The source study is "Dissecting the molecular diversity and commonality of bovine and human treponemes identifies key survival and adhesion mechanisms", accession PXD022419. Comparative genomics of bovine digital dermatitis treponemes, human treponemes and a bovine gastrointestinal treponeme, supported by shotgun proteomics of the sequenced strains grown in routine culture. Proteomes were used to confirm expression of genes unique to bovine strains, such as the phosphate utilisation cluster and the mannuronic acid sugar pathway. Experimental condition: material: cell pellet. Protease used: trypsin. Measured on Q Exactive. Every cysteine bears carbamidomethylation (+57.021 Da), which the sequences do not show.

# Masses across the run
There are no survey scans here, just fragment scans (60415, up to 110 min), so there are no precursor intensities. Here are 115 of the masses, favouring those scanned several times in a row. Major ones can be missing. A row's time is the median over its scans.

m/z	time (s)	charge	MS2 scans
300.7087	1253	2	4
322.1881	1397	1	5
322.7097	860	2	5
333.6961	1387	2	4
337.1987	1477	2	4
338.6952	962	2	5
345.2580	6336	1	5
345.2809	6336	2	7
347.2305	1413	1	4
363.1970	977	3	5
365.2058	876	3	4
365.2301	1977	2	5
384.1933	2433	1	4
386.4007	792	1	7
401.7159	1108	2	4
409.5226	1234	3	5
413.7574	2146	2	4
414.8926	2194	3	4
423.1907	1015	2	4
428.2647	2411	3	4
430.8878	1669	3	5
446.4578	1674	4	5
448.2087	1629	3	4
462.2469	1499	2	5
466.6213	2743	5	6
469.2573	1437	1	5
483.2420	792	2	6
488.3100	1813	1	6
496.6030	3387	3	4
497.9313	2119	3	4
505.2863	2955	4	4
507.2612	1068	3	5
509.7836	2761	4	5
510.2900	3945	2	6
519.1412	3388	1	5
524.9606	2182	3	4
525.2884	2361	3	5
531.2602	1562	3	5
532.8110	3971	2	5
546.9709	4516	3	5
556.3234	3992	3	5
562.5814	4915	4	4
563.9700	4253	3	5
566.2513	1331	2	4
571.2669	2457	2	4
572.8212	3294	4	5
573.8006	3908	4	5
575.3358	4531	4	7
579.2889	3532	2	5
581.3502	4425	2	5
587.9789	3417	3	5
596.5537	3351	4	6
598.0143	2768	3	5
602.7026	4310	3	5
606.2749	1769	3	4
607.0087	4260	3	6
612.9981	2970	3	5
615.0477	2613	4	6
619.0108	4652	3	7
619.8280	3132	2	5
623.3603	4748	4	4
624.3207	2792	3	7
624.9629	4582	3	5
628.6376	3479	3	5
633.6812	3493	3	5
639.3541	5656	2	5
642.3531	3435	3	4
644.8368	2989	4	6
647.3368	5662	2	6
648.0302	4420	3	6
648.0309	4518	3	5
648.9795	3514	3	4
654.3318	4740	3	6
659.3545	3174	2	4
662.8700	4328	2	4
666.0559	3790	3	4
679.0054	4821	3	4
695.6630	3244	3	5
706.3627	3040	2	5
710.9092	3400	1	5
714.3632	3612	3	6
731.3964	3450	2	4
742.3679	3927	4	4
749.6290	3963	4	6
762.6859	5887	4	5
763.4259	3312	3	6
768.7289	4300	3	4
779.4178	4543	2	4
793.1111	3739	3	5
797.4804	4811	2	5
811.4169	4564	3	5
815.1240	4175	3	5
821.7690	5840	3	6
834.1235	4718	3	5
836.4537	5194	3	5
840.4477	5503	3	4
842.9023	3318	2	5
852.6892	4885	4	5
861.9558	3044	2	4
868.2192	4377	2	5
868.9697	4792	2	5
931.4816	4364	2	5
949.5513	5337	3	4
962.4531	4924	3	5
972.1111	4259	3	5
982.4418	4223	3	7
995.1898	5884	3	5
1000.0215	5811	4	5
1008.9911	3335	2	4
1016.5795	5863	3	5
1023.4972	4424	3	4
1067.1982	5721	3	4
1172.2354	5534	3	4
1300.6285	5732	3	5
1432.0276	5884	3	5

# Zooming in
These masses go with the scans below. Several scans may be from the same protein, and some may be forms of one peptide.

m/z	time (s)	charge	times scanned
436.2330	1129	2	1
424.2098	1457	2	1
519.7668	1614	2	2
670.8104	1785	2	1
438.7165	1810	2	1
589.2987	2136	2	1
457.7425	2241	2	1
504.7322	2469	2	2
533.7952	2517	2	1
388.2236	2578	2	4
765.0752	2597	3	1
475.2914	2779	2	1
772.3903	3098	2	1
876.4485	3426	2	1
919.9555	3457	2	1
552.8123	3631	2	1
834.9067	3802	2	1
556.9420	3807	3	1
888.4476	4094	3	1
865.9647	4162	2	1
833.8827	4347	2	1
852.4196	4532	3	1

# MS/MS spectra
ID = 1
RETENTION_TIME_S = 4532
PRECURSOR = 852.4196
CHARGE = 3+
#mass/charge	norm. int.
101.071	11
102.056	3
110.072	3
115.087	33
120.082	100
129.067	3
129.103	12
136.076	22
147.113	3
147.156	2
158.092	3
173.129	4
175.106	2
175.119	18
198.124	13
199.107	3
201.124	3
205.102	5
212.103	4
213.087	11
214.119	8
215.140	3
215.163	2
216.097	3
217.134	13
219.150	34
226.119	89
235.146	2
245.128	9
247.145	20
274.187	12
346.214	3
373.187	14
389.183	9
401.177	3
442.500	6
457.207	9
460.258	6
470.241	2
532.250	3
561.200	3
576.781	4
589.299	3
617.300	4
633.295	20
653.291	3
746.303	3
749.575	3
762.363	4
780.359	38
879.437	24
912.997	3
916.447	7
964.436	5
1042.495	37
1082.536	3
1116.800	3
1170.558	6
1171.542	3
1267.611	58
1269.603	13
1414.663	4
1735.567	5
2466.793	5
Proposed sequence: FVVNPDPFPQFPQYVFTNNER (99%)
Peak annotations: 101.071 [Imm-Q], 102.056 [Imm-E], 120.082 [Imm-F], 136.076 [Imm-Y], 158.092 [y1-NH3], 175.119 [y1], 198.124 [internal PQ-CO], 212.103 [internal NP], 213.087 [internal PD], 214.119 [internal VN], 216.097 [internal TN], 217.134 [internal PF-CO], 219.150 [a2], 226.119 [internal PQ], 245.128 [internal PF], 247.145 [b2], 346.214 [b3], 373.187 [internal FPQ], 389.183 [internal PQY], 401.177 [y3-NH3], 457.207 [internal PDPF], 460.258 [b4], 470.241 [internal PFPQ], 532.250 [y4], 576.781 [y9-H2O++], 633.295 [y5], 762.363 [y6-H2O], 780.359 [y6], 879.437 [y7], 916.447 [b8], 1042.495 [y8], 1170.558 [y9], 1267.611 [y10], 1414.663 [y11]

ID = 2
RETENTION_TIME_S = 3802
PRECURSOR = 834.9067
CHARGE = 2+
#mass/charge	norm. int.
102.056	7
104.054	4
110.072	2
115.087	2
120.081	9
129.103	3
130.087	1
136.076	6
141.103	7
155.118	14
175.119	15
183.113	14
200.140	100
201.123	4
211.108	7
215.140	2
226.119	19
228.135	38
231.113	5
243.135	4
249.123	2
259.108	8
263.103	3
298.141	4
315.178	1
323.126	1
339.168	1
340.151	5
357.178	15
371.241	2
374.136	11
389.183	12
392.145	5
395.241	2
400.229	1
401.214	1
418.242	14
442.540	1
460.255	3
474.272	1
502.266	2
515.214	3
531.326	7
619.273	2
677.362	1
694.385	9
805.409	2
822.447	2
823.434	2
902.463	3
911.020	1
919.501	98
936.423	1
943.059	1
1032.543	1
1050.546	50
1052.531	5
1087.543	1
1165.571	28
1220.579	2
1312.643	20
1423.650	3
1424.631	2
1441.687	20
Proposed sequence: NIEFDMPQYIGSVR (99%)
Peak annotations: 102.056 [Imm-E], 104.054 [Imm-M], 120.081 [Imm-F], 136.076 [Imm-Y], 175.119 [y1], 200.140 [a2], 211.108 [b2-NH3], 215.140 [internal IE-CO], 226.119 [internal PQ], 228.135 [b2], 243.135 [internal IE], 263.103 [internal FD], 339.168 [b3-H2O], 340.151 [b3-NH3], 357.178 [b3], 374.136 [internal EFD-H2O], 389.183 [internal PQY], 392.145 [internal EFD], 400.229 [y4-H2O], 401.214 [y4-NH3], 418.242 [y4], 460.255 [y8++], 502.266 [internal PQYI], 531.326 [y5], 619.273 [b5], 677.362 [y6-NH3], 694.385 [y6], 822.447 [y7], 919.501 [y8], 1050.546 [y9], 1165.571 [y10], 1312.643 [y11], 1441.687 [y12]

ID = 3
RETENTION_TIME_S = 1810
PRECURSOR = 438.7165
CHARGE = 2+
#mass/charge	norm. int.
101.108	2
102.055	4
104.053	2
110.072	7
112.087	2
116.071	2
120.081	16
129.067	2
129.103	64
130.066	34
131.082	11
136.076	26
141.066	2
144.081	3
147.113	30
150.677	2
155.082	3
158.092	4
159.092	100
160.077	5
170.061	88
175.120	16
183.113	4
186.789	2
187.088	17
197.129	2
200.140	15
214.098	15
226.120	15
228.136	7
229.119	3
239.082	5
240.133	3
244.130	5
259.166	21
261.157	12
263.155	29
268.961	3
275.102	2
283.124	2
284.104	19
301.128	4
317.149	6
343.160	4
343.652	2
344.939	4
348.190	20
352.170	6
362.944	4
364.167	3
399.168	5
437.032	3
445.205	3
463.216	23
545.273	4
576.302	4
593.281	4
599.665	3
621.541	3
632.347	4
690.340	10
Proposed sequence: WNIDSNK (99%)
Peak annotations: 101.108 [Imm-K], 129.103 [y1-H2O], 147.113 [y1], 159.092 [Imm-W], 244.130 [y2-NH3], 261.157 [y2], 283.124 [b2-H2O], 284.104 [b2-NH3], 301.128 [b2], 343.160 [internal NID], 348.190 [y3], 445.205 [y4-H2O], 463.216 [y4], 576.302 [y5], 690.340 [y6]

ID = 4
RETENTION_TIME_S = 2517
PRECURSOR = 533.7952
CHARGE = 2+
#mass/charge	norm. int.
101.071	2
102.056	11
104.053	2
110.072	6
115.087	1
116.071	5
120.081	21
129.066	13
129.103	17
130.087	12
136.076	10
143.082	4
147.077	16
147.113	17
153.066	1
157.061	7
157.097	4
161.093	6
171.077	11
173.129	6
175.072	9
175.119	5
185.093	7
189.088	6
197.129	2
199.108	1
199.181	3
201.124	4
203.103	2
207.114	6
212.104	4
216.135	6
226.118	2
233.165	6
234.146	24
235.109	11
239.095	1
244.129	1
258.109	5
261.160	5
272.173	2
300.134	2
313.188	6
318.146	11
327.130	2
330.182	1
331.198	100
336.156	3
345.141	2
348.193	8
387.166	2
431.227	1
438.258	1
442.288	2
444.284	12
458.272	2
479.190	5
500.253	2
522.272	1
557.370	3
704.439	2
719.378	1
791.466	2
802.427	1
Proposed sequence: SSTSFIIPSK (99%)
Peak annotations: 120.081 [Imm-F], 129.103 [y1-H2O], 130.087 [y1-NH3], 147.077 [a2], 147.113 [y1], 157.061 [b2-H2O], 157.097 [internal PS-CO], 161.093 [internal ST-CO], 171.077 [internal ST-H2O], 175.072 [b2], 185.093 [internal PS], 189.088 [internal ST], 207.114 [internal SF-CO], 216.135 [y2-H2O], 233.165 [internal FI-CO], 234.146 [y2], 235.109 [internal SF], 258.109 [b3-H2O], 261.160 [internal FI], 313.188 [y3-H2O], 318.146 [internal TSF-H2O], 330.182 [internal SFI-H2O], 331.198 [y3], 336.156 [internal TSF], 345.141 [b4-H2O], 348.193 [internal SFI], 444.284 [y4], 557.370 [y5], 704.439 [y6], 791.466 [y7]

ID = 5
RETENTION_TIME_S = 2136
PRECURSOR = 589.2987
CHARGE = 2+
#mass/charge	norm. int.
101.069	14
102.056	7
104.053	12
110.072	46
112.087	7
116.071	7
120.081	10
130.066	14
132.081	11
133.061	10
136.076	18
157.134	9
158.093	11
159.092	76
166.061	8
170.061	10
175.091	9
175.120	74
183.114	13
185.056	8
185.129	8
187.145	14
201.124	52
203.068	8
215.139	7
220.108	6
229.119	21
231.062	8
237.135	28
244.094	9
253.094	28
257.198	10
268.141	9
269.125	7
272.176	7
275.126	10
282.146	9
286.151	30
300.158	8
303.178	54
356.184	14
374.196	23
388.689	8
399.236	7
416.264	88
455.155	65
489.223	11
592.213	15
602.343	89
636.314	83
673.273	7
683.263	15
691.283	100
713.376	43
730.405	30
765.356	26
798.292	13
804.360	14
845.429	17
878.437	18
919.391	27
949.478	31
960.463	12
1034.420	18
Proposed sequence: EVALEPNSYR (99%)
Peak annotations: 102.056 [a1], 112.087 [Imm-R-NH3], 136.076 [Imm-Y], 158.093 [y1-NH3], 175.120 [y1], 201.124 [a2], 229.119 [b2], 282.146 [b3-H2O], 300.158 [b3], 636.314 [y5], 765.356 [y6], 878.437 [y7], 949.478 [y8]
Likely interfering peptide: VHHDSDLDDQWIQR, charge 3, m/z 588.61; its peaks: 237.135 [b2], 303.178 [y2], 374.196 [b3], 416.264 [y3], 489.223 [b4], 602.343 [y4], 691.283 [b6], 730.405 [y5], 845.429 [y6], 919.391 [b8], 960.463 [y7], 1034.420 [b9]

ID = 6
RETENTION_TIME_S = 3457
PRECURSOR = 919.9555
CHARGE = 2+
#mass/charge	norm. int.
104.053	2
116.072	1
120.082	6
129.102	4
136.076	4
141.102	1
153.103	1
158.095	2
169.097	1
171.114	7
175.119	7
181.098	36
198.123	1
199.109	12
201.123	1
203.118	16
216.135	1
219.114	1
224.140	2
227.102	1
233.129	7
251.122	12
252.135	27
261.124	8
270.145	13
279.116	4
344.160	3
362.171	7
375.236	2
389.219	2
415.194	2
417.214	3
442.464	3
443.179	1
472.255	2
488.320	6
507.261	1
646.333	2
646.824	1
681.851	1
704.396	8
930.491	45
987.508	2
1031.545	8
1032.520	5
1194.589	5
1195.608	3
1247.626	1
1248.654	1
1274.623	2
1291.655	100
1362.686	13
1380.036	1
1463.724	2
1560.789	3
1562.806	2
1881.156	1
Proposed sequence: FMPTAPYTPESEISLR (99%)
Peak annotations: 104.053 [Imm-M], 120.082 [Imm-F], 136.076 [Imm-Y], 141.102 [internal AP-CO], 158.095 [y1-NH3], 169.097 [internal AP], 171.114 [internal PT-CO], 175.119 [y1], 181.098 [internal PT-H2O], 199.109 [internal PT], 201.123 [internal IS], 227.102 [internal PE], 233.129 [internal PY-CO], 251.122 [a2], 252.135 [internal PTA-H2O], 261.124 [internal PY], 270.145 [internal PTA], 279.116 [b2], 344.160 [internal PYT-H2O], 362.171 [internal PYT], 375.236 [y3], 443.179 [internal PESE], 488.320 [y4], 507.261 [y9-H2O++], 646.333 [y11++], 681.851 [y12++], 704.396 [y6], 930.491 [y8], 1031.545 [y9], 1194.589 [y10], 1274.623 [y11-NH3], 1291.655 [y11], 1362.686 [y12], 1463.724 [y13], 1560.789 [y14]

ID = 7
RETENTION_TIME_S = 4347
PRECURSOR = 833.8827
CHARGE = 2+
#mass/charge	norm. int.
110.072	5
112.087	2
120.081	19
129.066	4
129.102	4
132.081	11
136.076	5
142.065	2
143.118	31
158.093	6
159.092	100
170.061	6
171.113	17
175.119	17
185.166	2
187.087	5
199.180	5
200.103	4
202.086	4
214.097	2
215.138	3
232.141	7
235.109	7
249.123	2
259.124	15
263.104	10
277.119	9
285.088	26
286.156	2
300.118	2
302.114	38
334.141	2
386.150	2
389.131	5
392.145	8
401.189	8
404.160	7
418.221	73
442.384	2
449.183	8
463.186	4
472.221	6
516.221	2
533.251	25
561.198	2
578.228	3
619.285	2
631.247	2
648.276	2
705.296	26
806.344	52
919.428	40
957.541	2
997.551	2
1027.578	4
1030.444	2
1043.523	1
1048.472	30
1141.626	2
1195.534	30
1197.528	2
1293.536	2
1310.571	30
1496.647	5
Proposed sequence: AVWDFEITGDDWGR (99%)
Peak annotations: 112.087 [Imm-R-NH3], 120.081 [Imm-F], 143.118 [a2], 158.093 [y1-NH3], 159.092 [Imm-W], 171.113 [b2], 175.119 [y1], 215.138 [internal IT], 232.141 [y2], 235.109 [internal DF-CO], 249.123 [internal FE-CO], 263.104 [internal DF], 277.119 [internal FE], 286.156 [internal VW], 302.114 [internal WD], 389.131 [internal TGDD], 392.145 [internal DFE], 418.221 [y3], 449.183 [internal WDF], 472.221 [b4], 516.221 [y4-NH3], 533.251 [y4], 578.228 [internal WDFE], 619.285 [b5], 631.247 [y5-NH3], 648.276 [y5], 705.296 [y6], 806.344 [y7], 919.428 [y8], 1048.472 [y9], 1195.534 [y10], 1293.536 [y11-NH3], 1310.571 [y11], 1496.647 [y12]

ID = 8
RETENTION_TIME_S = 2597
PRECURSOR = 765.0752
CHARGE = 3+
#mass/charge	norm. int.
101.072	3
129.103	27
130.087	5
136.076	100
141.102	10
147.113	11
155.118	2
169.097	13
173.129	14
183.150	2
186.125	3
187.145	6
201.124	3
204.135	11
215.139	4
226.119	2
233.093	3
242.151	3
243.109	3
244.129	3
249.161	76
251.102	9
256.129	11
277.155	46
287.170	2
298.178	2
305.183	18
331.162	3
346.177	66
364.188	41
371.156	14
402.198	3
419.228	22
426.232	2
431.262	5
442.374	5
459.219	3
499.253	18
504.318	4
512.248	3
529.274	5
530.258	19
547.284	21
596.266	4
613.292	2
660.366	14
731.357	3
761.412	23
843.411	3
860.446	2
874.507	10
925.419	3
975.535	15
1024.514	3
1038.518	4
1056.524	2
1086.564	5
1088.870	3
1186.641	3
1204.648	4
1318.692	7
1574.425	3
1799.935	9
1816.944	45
Proposed sequence: LYSLPASDKNTQTLTIQNTGK (99%)
Peak annotations: 101.072 [Imm-Q], 129.103 [y1-H2O], 130.087 [y1-NH3], 136.076 [Imm-Y], 141.102 [internal PA-CO], 147.113 [y1], 169.097 [internal PA], 173.129 [internal SL-CO], 186.125 [y2-H2O], 187.145 [internal TL-CO], 201.124 [internal SL], 204.135 [y2], 215.139 [internal TL], 233.093 [internal YS-H2O], 242.151 [internal IQ], 243.109 [internal QN], 244.129 [internal DK], 249.161 [a2], 251.102 [internal YS], 256.129 [internal PAS], 277.155 [b2], 287.170 [y3-H2O], 298.178 [internal SLP], 305.183 [y3], 331.162 [internal SDK], 346.177 [b3-H2O], 364.188 [b3], 371.156 [internal PASD], 402.198 [y4-NH3], 419.228 [y4], 459.219 [internal DKNT], 499.253 [internal PASDK], 529.274 [y5-H2O], 530.258 [y5-NH3], 547.284 [y5], 613.292 [internal PASDKN], 660.366 [y6], 761.412 [y7], 860.446 [y16++], 874.507 [y8], 975.535 [y9], 1086.564 [y10-NH3], 1186.641 [y11-H2O], 1204.648 [y11], 1318.692 [y12], 1799.935 [y17-NH3], 1816.944 [y17]

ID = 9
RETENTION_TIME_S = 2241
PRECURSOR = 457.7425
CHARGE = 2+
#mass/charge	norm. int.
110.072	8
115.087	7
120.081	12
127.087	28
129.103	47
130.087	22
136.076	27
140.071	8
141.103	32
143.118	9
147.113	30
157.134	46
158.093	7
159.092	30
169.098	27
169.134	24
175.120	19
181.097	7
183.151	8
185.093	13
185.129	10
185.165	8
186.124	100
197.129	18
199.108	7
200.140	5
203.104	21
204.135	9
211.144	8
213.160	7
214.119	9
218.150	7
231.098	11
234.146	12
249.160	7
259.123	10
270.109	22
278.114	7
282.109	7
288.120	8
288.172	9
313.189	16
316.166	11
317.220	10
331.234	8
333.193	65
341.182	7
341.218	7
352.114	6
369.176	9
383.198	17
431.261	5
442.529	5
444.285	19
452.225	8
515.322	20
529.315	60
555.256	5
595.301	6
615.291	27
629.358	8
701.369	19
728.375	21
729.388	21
Proposed sequence: NVGDPVWK (65%)
Peak annotations: 129.103 [y1-H2O], 130.087 [y1-NH3], 147.113 [y1], 159.092 [Imm-W], 186.124 [a2], 214.119 [b2], 270.109 [internal GDP], 316.166 [y2-NH3], 333.193 [y2], 369.176 [internal VGDP], 529.315 [y4], 701.369 [y6]

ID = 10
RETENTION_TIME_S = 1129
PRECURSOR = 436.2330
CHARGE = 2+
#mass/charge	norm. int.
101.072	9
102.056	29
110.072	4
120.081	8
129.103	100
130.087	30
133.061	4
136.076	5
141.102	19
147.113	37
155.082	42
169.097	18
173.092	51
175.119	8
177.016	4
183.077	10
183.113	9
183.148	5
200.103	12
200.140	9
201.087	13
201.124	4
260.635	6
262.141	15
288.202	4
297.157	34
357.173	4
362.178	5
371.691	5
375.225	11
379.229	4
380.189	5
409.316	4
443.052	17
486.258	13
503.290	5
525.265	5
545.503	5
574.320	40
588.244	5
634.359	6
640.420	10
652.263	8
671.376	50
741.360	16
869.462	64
Proposed sequence: EAPAQIDK (99%)
Peak annotations: 101.072 [Imm-Q], 102.056 [a1], 129.103 [y1-H2O], 130.087 [y1-NH3], 147.113 [y1], 173.092 [a2], 183.077 [b2-H2O], 201.087 [b2], 262.141 [y2], 297.157 [internal PAQ], 375.225 [y3], 486.258 [y4-NH3], 503.290 [y4], 525.265 [internal PAQID], 574.320 [y5], 671.376 [y6]

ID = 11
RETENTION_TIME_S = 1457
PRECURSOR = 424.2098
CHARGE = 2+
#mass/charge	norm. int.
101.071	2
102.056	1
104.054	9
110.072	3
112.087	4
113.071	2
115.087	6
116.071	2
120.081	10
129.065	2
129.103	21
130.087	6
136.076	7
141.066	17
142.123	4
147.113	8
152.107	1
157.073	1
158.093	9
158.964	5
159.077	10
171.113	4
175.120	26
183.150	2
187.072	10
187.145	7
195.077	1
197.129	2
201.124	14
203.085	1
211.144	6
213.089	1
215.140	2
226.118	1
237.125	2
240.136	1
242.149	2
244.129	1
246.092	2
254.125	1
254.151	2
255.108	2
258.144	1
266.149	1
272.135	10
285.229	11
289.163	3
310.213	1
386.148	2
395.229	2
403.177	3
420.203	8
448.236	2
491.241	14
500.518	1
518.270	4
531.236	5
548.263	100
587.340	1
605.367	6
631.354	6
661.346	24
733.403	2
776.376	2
Proposed sequence: ADIGAMNR (99%)
Peak annotations: 101.071 [internal GA-CO], 104.054 [Imm-M], 112.087 [Imm-R-NH3], 129.065 [internal GA], 158.093 [y1-NH3], 159.077 [a2], 171.113 [internal IG], 175.120 [y1], 187.072 [b2], 203.085 [internal AM], 242.149 [internal IGA], 246.092 [internal MN], 272.135 [y2-NH3], 289.163 [y2], 403.177 [y3-NH3], 420.203 [y3], 491.241 [y4], 531.236 [y5-NH3], 548.263 [y5], 661.346 [y6], 776.376 [y7]

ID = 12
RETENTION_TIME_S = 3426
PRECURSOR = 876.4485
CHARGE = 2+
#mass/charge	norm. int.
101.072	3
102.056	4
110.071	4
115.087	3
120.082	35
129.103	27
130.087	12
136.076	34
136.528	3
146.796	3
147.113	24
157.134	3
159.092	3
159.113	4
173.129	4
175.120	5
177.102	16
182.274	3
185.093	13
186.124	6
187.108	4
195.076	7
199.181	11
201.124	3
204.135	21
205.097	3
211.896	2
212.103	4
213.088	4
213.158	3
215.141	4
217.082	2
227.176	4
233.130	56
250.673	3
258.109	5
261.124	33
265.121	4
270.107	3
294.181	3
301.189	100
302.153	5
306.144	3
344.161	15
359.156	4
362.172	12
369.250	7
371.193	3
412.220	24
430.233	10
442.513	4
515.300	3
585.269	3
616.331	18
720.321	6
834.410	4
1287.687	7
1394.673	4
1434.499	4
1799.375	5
Proposed sequence: GFPYTTQELVSVEPGK (99%)
Peak annotations: 101.072 [Imm-Q], 102.056 [Imm-E], 120.082 [Imm-F], 129.103 [y1-H2O], 130.087 [y1-NH3], 136.076 [Imm-Y], 147.113 [y1], 177.102 [a2], 186.124 [y2-H2O], 187.108 [y2-NH3], 204.135 [y2], 205.097 [b2], 233.130 [internal PY-CO], 258.109 [internal QE], 261.124 [internal PY], 265.121 [internal YT], 301.189 [y3], 302.153 [b3], 344.161 [internal PYT-H2O], 359.156 [internal TQE], 362.172 [internal PYT], 371.193 [internal QEL], 412.220 [y4-H2O], 430.233 [y4], 616.331 [y6], 720.321 [internal PYTTQE], 1287.687 [y12]

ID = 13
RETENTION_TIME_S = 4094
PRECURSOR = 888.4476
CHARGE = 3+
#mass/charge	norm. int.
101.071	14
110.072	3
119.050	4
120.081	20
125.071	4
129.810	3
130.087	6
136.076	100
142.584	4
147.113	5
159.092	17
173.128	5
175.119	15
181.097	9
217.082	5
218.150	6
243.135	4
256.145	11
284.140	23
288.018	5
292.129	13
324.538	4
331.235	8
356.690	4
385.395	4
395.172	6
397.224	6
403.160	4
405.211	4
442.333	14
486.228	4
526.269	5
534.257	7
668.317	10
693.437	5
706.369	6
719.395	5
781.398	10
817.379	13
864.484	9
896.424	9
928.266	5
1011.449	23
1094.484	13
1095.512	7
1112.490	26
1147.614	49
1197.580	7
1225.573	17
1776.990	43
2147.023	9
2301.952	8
Proposed sequence: RQGYYIDDTIYQPWLEYQIAK (99%)
Peak annotations: 101.071 [Imm-Q], 130.087 [y1-NH3], 136.076 [Imm-Y], 147.113 [y1], 159.092 [Imm-W], 217.082 [internal DT], 218.150 [y2], 243.135 [internal LE], 256.145 [internal PW-CO], 284.140 [internal PW], 292.129 [internal YQ], 331.235 [y3], 397.224 [internal PWL], 405.211 [internal IYQ], 534.257 [internal LEYQ], 668.317 [b5], 781.398 [b6], 864.484 [y7], 896.424 [b7], 1011.449 [b8], 1094.484 [b9-H2O], 1112.490 [b9], 1147.614 [y9], 1197.580 [a10], 1225.573 [b10]

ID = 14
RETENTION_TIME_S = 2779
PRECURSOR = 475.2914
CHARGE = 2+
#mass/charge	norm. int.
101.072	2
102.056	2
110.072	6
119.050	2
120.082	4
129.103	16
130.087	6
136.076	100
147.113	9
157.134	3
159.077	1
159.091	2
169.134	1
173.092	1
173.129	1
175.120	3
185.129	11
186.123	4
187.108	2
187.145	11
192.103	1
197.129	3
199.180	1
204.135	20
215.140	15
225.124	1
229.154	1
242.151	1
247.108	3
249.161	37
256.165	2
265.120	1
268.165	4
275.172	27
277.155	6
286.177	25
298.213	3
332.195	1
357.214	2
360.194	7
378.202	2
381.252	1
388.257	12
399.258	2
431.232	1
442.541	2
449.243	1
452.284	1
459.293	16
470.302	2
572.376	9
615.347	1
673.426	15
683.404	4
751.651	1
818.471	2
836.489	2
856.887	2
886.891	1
Proposed sequence: LYTLALAGK (99%)
Peak annotations: 129.103 [y1-H2O], 130.087 [y1-NH3], 136.076 [Imm-Y], 147.113 [y1], 157.134 [internal LA-CO], 185.129 [internal LA], 186.123 [y2-H2O], 187.108 [y2-NH3], 187.145 [internal TL-CO], 197.129 [internal TL-H2O], 204.135 [y2], 215.140 [internal TL], 242.151 [internal LAG], 247.108 [internal YT-H2O], 249.161 [a2], 256.165 [internal ALA], 265.120 [internal YT], 268.165 [internal TLA-H2O], 275.172 [y3], 277.155 [b2], 286.177 [internal TLA], 298.213 [internal LAL], 360.194 [b3-H2O], 378.202 [b3], 388.257 [y4], 399.258 [internal TLAL], 449.243 [internal YTLA], 459.293 [y5], 572.376 [y6], 673.426 [y7], 818.471 [y8-H2O], 836.489 [y8]

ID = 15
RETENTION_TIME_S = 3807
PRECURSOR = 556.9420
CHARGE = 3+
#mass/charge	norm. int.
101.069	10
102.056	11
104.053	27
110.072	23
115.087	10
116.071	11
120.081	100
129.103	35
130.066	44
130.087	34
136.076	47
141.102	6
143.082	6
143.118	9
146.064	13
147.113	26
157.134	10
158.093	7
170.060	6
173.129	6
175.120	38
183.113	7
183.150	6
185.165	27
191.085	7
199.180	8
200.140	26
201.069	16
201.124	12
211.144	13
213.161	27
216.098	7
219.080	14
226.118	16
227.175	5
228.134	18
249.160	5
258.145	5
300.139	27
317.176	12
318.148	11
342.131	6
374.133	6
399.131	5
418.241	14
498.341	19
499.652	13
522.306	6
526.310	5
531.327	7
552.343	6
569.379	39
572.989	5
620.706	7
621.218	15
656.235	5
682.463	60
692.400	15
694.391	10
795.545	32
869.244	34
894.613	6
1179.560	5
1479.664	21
The same neutral mass as scan 2, at another charge and at about the same time. Recurring here: that scan's b2, y1, y4, y5 and y6.
Proposed sequence: NIEFDMPQYIGSVR (90%)
Peak annotations: 102.056 [Imm-E], 104.053 [Imm-M], 120.081 [Imm-F], 136.076 [Imm-Y], 158.093 [y1-NH3], 175.120 [y1], 200.140 [a2], 228.134 [b2], 258.145 [internal IGS], 418.241 [y4], 531.327 [y5], 694.391 [y6]
Likely interfering peptide: MSVILAPLIR, charge 2, m/z 556.85; its peaks: 219.080 [b2], 318.148 [b3], 498.341 [y4], 569.379 [y5], 682.463 [y6], 795.545 [y7], 894.613 [y8]

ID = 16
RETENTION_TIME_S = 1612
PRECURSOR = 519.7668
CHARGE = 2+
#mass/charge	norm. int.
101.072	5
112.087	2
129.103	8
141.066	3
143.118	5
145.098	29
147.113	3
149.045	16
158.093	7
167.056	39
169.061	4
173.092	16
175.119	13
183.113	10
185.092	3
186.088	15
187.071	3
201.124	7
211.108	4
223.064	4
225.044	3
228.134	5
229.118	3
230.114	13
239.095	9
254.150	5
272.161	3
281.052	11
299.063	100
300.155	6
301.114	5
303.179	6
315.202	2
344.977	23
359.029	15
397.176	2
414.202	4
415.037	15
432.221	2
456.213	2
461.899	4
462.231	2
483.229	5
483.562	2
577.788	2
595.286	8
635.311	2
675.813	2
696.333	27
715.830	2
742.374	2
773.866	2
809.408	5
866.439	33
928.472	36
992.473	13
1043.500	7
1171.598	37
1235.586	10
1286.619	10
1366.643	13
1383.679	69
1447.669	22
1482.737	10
Proposed sequence: TAGLTYEQR (99%)
Peak annotations: 101.072 [Imm-Q], 112.087 [Imm-R-NH3], 145.098 [a2], 158.093 [y1-NH3], 173.092 [b2], 175.119 [y1], 230.114 [b3], 254.150 [internal GLT-H2O], 272.161 [internal GLT], 303.179 [y2], 432.221 [y3], 595.286 [y4], 696.333 [y5], 866.439 [y7]

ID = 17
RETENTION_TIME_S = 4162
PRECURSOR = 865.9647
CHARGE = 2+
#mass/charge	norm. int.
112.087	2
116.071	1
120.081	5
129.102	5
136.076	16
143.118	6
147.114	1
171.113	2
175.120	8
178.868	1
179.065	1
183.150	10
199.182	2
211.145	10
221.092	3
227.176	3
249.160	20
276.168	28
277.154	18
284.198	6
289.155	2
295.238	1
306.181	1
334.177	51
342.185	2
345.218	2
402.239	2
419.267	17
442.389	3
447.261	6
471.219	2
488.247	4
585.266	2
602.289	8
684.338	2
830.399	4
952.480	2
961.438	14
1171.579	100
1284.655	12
Proposed sequence: LYGIIPIMVENPDTR (99%)
Peak annotations: 112.087 [Imm-R-NH3], 136.076 [Imm-Y], 143.118 [internal GI-CO], 171.113 [internal GI], 175.120 [y1], 183.150 [internal IP-CO], 199.182 [internal II-CO], 211.145 [internal IP], 221.092 [internal YG], 227.176 [internal II], 249.160 [a2], 276.168 [y2], 277.154 [b2], 284.198 [internal GII], 306.181 [a3], 334.177 [b3], 342.185 [internal PIM], 419.267 [a4], 447.261 [b4], 471.219 [y4-NH3], 488.247 [y4], 585.266 [y5-NH3], 602.289 [y5], 684.338 [internal PIMVEN], 830.399 [y7], 961.438 [y8], 1171.579 [y10], 1284.655 [y11]

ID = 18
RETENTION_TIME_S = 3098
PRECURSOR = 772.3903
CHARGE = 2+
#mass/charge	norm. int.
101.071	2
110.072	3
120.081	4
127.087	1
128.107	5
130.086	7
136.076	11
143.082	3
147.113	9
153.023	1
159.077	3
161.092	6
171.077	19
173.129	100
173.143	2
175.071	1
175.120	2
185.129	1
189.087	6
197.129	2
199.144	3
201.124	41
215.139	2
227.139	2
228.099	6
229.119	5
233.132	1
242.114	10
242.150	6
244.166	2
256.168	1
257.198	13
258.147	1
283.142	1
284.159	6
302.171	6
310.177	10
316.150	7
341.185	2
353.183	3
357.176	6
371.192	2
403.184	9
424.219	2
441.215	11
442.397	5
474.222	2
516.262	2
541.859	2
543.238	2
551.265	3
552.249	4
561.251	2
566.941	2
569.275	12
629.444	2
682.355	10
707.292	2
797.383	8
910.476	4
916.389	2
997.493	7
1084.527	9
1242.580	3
Proposed sequence: SITSASSLDIQMYK (99%)
Peak annotations: 101.071 [Imm-Q], 130.086 [y1-NH3], 136.076 [Imm-Y], 147.113 [y1], 159.077 [internal SA], 161.092 [internal TS-CO], 171.077 [internal TS-H2O], 173.129 [a2], 175.071 [internal SS], 189.087 [internal TS], 197.129 [internal IT-H2O], 201.124 [b2], 215.139 [internal IT], 229.119 [internal LD], 242.150 [internal IQ], 284.159 [b3-H2O], 302.171 [b3], 310.177 [y2], 316.150 [internal SLD], 357.176 [internal DIQ], 371.192 [b4-H2O], 403.184 [internal SSLD], 441.215 [y3], 551.265 [y4-H2O], 552.249 [y4-NH3], 569.275 [y4], 682.355 [y5], 797.383 [y6], 910.476 [y7], 997.493 [y8], 1084.527 [y9], 1242.580 [y11]

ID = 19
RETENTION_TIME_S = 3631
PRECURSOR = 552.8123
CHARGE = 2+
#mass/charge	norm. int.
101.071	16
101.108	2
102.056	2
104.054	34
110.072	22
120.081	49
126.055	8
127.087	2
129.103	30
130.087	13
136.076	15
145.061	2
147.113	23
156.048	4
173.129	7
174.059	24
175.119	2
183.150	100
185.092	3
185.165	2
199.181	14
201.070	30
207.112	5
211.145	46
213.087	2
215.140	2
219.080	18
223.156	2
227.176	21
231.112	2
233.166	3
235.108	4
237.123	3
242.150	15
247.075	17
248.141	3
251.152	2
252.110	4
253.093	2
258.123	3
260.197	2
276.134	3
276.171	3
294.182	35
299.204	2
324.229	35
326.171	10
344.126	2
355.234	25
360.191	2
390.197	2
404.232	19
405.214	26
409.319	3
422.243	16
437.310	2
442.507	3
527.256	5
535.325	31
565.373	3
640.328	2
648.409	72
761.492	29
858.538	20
Proposed sequence: MDPILIQFK (99%)
Peak annotations: 101.071 [Imm-Q], 101.108 [Imm-K], 104.054 [Imm-M], 120.081 [Imm-F], 129.103 [y1-H2O], 130.087 [y1-NH3], 147.113 [y1], 183.150 [internal PI-CO], 185.092 [internal DP-CO], 199.181 [internal IL-CO], 211.145 [internal PI], 213.087 [internal DP], 219.080 [a2], 227.176 [internal IL], 242.150 [internal IQ], 247.075 [b2], 248.141 [internal QF-CO], 276.134 [internal QF], 276.171 [y2-H2O], 294.182 [y2], 324.229 [internal PIL], 326.171 [internal DPI], 344.126 [b3], 355.234 [internal LIQ], 404.232 [y3-H2O], 405.214 [y3-NH3], 422.243 [y3], 437.310 [internal PILI], 535.325 [y4], 565.373 [internal PILIQ], 648.409 [y5], 761.492 [y6], 858.538 [y7]

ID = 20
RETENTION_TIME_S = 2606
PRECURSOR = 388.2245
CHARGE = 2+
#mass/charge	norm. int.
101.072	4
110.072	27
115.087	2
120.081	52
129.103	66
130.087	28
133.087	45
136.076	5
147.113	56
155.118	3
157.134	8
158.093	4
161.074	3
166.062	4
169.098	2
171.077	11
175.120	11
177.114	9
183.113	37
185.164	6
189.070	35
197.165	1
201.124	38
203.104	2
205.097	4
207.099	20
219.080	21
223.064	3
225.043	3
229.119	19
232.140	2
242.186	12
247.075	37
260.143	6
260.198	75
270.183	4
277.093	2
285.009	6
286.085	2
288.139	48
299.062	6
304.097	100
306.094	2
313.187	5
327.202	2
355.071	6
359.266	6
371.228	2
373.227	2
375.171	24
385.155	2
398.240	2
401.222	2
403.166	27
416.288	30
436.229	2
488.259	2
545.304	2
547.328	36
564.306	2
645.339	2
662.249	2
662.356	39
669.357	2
Proposed sequence: LDMGVLK (99%)
Peak annotations: 129.103 [y1-H2O], 130.087 [y1-NH3], 147.113 [y1], 201.124 [a2], 229.119 [b2], 242.186 [y2-H2O], 260.198 [y2], 270.183 [internal GVL], 288.139 [internal MGV], 304.097 [internal DMG], 359.266 [y3], 401.222 [internal MGVL], 403.166 [internal DMGV], 416.288 [y4], 547.328 [y5], 662.356 [y6]

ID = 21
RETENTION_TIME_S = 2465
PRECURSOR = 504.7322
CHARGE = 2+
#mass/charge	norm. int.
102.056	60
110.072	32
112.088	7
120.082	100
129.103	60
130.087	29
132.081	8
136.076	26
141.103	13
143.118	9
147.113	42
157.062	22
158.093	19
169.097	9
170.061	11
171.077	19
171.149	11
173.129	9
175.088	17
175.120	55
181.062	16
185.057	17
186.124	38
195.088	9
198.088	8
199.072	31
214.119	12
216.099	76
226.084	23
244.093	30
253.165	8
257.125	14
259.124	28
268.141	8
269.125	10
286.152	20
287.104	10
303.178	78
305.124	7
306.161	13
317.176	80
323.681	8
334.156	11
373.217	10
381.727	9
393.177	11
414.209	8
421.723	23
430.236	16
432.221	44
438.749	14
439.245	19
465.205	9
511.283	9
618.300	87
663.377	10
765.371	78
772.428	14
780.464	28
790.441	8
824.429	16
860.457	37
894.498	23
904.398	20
Proposed sequence: NEFWEQR (99%)
Peak annotations: 102.056 [Imm-E], 112.088 [Imm-R-NH3], 120.082 [Imm-F], 158.093 [y1-NH3], 175.120 [y1], 216.099 [a2], 226.084 [b2-H2O], 244.093 [b2], 286.152 [y2-NH3], 303.178 [y2], 414.209 [y3-H2O], 432.221 [y3], 618.300 [y4], 765.371 [y5]

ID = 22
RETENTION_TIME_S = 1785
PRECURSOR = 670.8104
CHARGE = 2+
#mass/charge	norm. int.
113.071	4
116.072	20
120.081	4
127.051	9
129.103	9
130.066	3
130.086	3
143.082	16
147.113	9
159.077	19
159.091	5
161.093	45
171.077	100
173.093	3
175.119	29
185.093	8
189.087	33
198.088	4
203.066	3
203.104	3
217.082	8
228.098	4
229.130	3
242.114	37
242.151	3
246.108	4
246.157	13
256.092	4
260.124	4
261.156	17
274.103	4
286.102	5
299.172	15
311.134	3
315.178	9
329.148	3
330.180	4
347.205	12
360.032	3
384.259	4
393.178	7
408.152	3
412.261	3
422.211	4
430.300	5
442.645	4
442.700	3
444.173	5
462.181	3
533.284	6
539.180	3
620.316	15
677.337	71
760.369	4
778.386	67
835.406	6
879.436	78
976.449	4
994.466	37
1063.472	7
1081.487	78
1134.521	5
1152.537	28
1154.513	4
Proposed sequence: TSASDTTGSWTAR (99%)
Peak annotations: 159.077 [internal SA], 159.091 [Imm-W], 161.093 [a2], 171.077 [b2-H2O], 173.093 [internal TA], 175.119 [y1], 185.093 [internal TT-H2O], 189.087 [b2], 203.066 [internal SD], 203.104 [internal TT], 217.082 [internal DT], 228.098 [internal SAS-H2O], 229.130 [y2-NH3], 242.114 [b3-H2O], 246.108 [internal SAS], 246.157 [y2], 256.092 [internal ASD-H2O], 260.124 [b3], 274.103 [internal ASD], 329.148 [b4-H2O], 330.180 [y3-NH3], 347.205 [y3], 444.173 [b5-H2O], 462.181 [b5], 533.284 [y4], 620.316 [y5], 677.337 [y6], 760.369 [y7-H2O], 778.386 [y7], 879.436 [y8], 976.449 [y9-H2O], 994.466 [y9], 1081.487 [y10], 1134.521 [y11-H2O], 1152.537 [y11]

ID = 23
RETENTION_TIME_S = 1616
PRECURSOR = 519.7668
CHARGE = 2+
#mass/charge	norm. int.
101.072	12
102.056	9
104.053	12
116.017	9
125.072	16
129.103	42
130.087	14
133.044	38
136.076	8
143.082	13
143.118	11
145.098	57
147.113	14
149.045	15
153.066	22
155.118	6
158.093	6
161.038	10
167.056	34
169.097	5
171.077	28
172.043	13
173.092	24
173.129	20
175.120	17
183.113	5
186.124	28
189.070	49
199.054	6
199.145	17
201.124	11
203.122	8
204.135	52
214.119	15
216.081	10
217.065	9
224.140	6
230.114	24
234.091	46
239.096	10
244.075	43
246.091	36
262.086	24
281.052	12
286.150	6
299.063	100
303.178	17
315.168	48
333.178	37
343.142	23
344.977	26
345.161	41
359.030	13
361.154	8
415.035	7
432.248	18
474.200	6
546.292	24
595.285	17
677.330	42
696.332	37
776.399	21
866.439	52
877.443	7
Same precursor as scan 16 and at about the same time. The peaks in common include that scan's b2, b3, y1, y2, y4, y5 and y7.
Proposed sequence: TAGLTYEQR (99%)
Peak annotations: 101.072 [Imm-Q], 102.056 [Imm-E], 136.076 [Imm-Y], 145.098 [a2], 158.093 [y1-NH3], 173.092 [b2], 175.120 [y1], 230.114 [b3], 286.150 [y2-NH3], 303.178 [y2], 595.285 [y4], 696.332 [y5], 866.439 [y7]
Likely interfering peptide: CTVMNVEGK, charge 2, m/z 519.24; its peaks: 147.113 [y1], 204.135 [y2], 262.086 [b2], 333.178 [y3], 361.154 [b3], 432.248 [y4], 546.292 [y5], 677.330 [y6], 776.399 [y7], 877.443 [y8]

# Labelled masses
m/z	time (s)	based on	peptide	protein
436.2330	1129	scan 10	EAPAQIDK	Alpha-2-macroglobulin family protein (A0AAE6IUK4)
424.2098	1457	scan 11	ADIGAMNR	Alpha-2-macroglobulin family protein (A0AAE6IUK4)
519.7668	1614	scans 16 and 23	TAGLTYEQR	Alpha-2-macroglobulin family protein (A0AAE6IUK4)
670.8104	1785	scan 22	TSASDTTGSWTAR	Alpha-2-macroglobulin family protein (A0AAE6IUK4)
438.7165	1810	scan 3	WNIDSNK	Alpha-2-macroglobulin family protein (A0AAE6IUK4)
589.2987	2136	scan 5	EVALEPNSYR	Alpha-2-macroglobulin family protein (A0AAE6IUK4)
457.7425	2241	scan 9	NVGDPVWK (uncertain)	Alpha-2-macroglobulin family protein (A0AAE6IUK4), if the peptide is right
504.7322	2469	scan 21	NEFWEQR	Alpha-2-macroglobulin family protein (A0AAE6IUK4)
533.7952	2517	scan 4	SSTSFIIPSK	Alpha-2-macroglobulin family protein (A0AAE6IUK4)
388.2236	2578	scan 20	LDMGVLK	Alpha-2-macroglobulin family protein (A0AAE6IUK4)
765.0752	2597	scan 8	LYSLPASDKNTQTLTIQNTGK	Alpha-2-macroglobulin family protein (A0AAE6IUK4)
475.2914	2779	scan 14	LYTLALAGK	Alpha-2-macroglobulin family protein (A0AAE6IUK4)
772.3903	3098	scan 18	SITSASSLDIQMYK	Alpha-2-macroglobulin family protein (A0AAE6IUK4)
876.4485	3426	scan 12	GFPYTTQELVSVEPGK	Alpha-2-macroglobulin family protein (A0AAE6IUK4)
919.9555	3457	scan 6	FMPTAPYTPESEISLR	Alpha-2-macroglobulin family protein (A0AAE6IUK4)
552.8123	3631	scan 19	MDPILIQFK	Alpha-2-macroglobulin family protein (A0AAE6IUK4)
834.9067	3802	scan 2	NIEFDMPQYIGSVR	Alpha-2-macroglobulin family protein (A0AAE6IUK4)
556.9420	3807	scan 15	NIEFDMPQYIGSVR	Alpha-2-macroglobulin family protein (A0AAE6IUK4)
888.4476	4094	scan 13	RQGYYIDDTIYQPWLEYQIAK	Alpha-2-macroglobulin family protein (A0AAE6IUK4)
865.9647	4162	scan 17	LYGIIPIMVENPDTR	Alpha-2-macroglobulin family protein (A0AAE6IUK4)
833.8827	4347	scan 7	AVWDFEITGDDWGR	Alpha-2-macroglobulin family protein (A0AAE6IUK4)
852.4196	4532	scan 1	FVVNPDPFPQFPQYVFTNNER	Alpha-2-macroglobulin family protein (A0AAE6IUK4)

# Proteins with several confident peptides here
- Scans 1, 2, 3, 4, 5, 6, 7, 8, 10, 11, 12, 13, 14, 15, 16, 17, 18, 19, 20, 21, 22 and 23: 20 peptides of Alpha-2-macroglobulin family protein (FUT82_11805, A0AAE6IUK4, Treponema phagedenis). These scans cover residues 52-68, 93-115, 229-238, 284-290, 479-494, 684-696, 759-779, 880-893, 931-944, 1068-1082, 1204-1217, 1340-1355, 1473-1493, 1512-1528, 1562-1571 and 1662-1682 of its 1849 residues. Scan 9 may belong here too.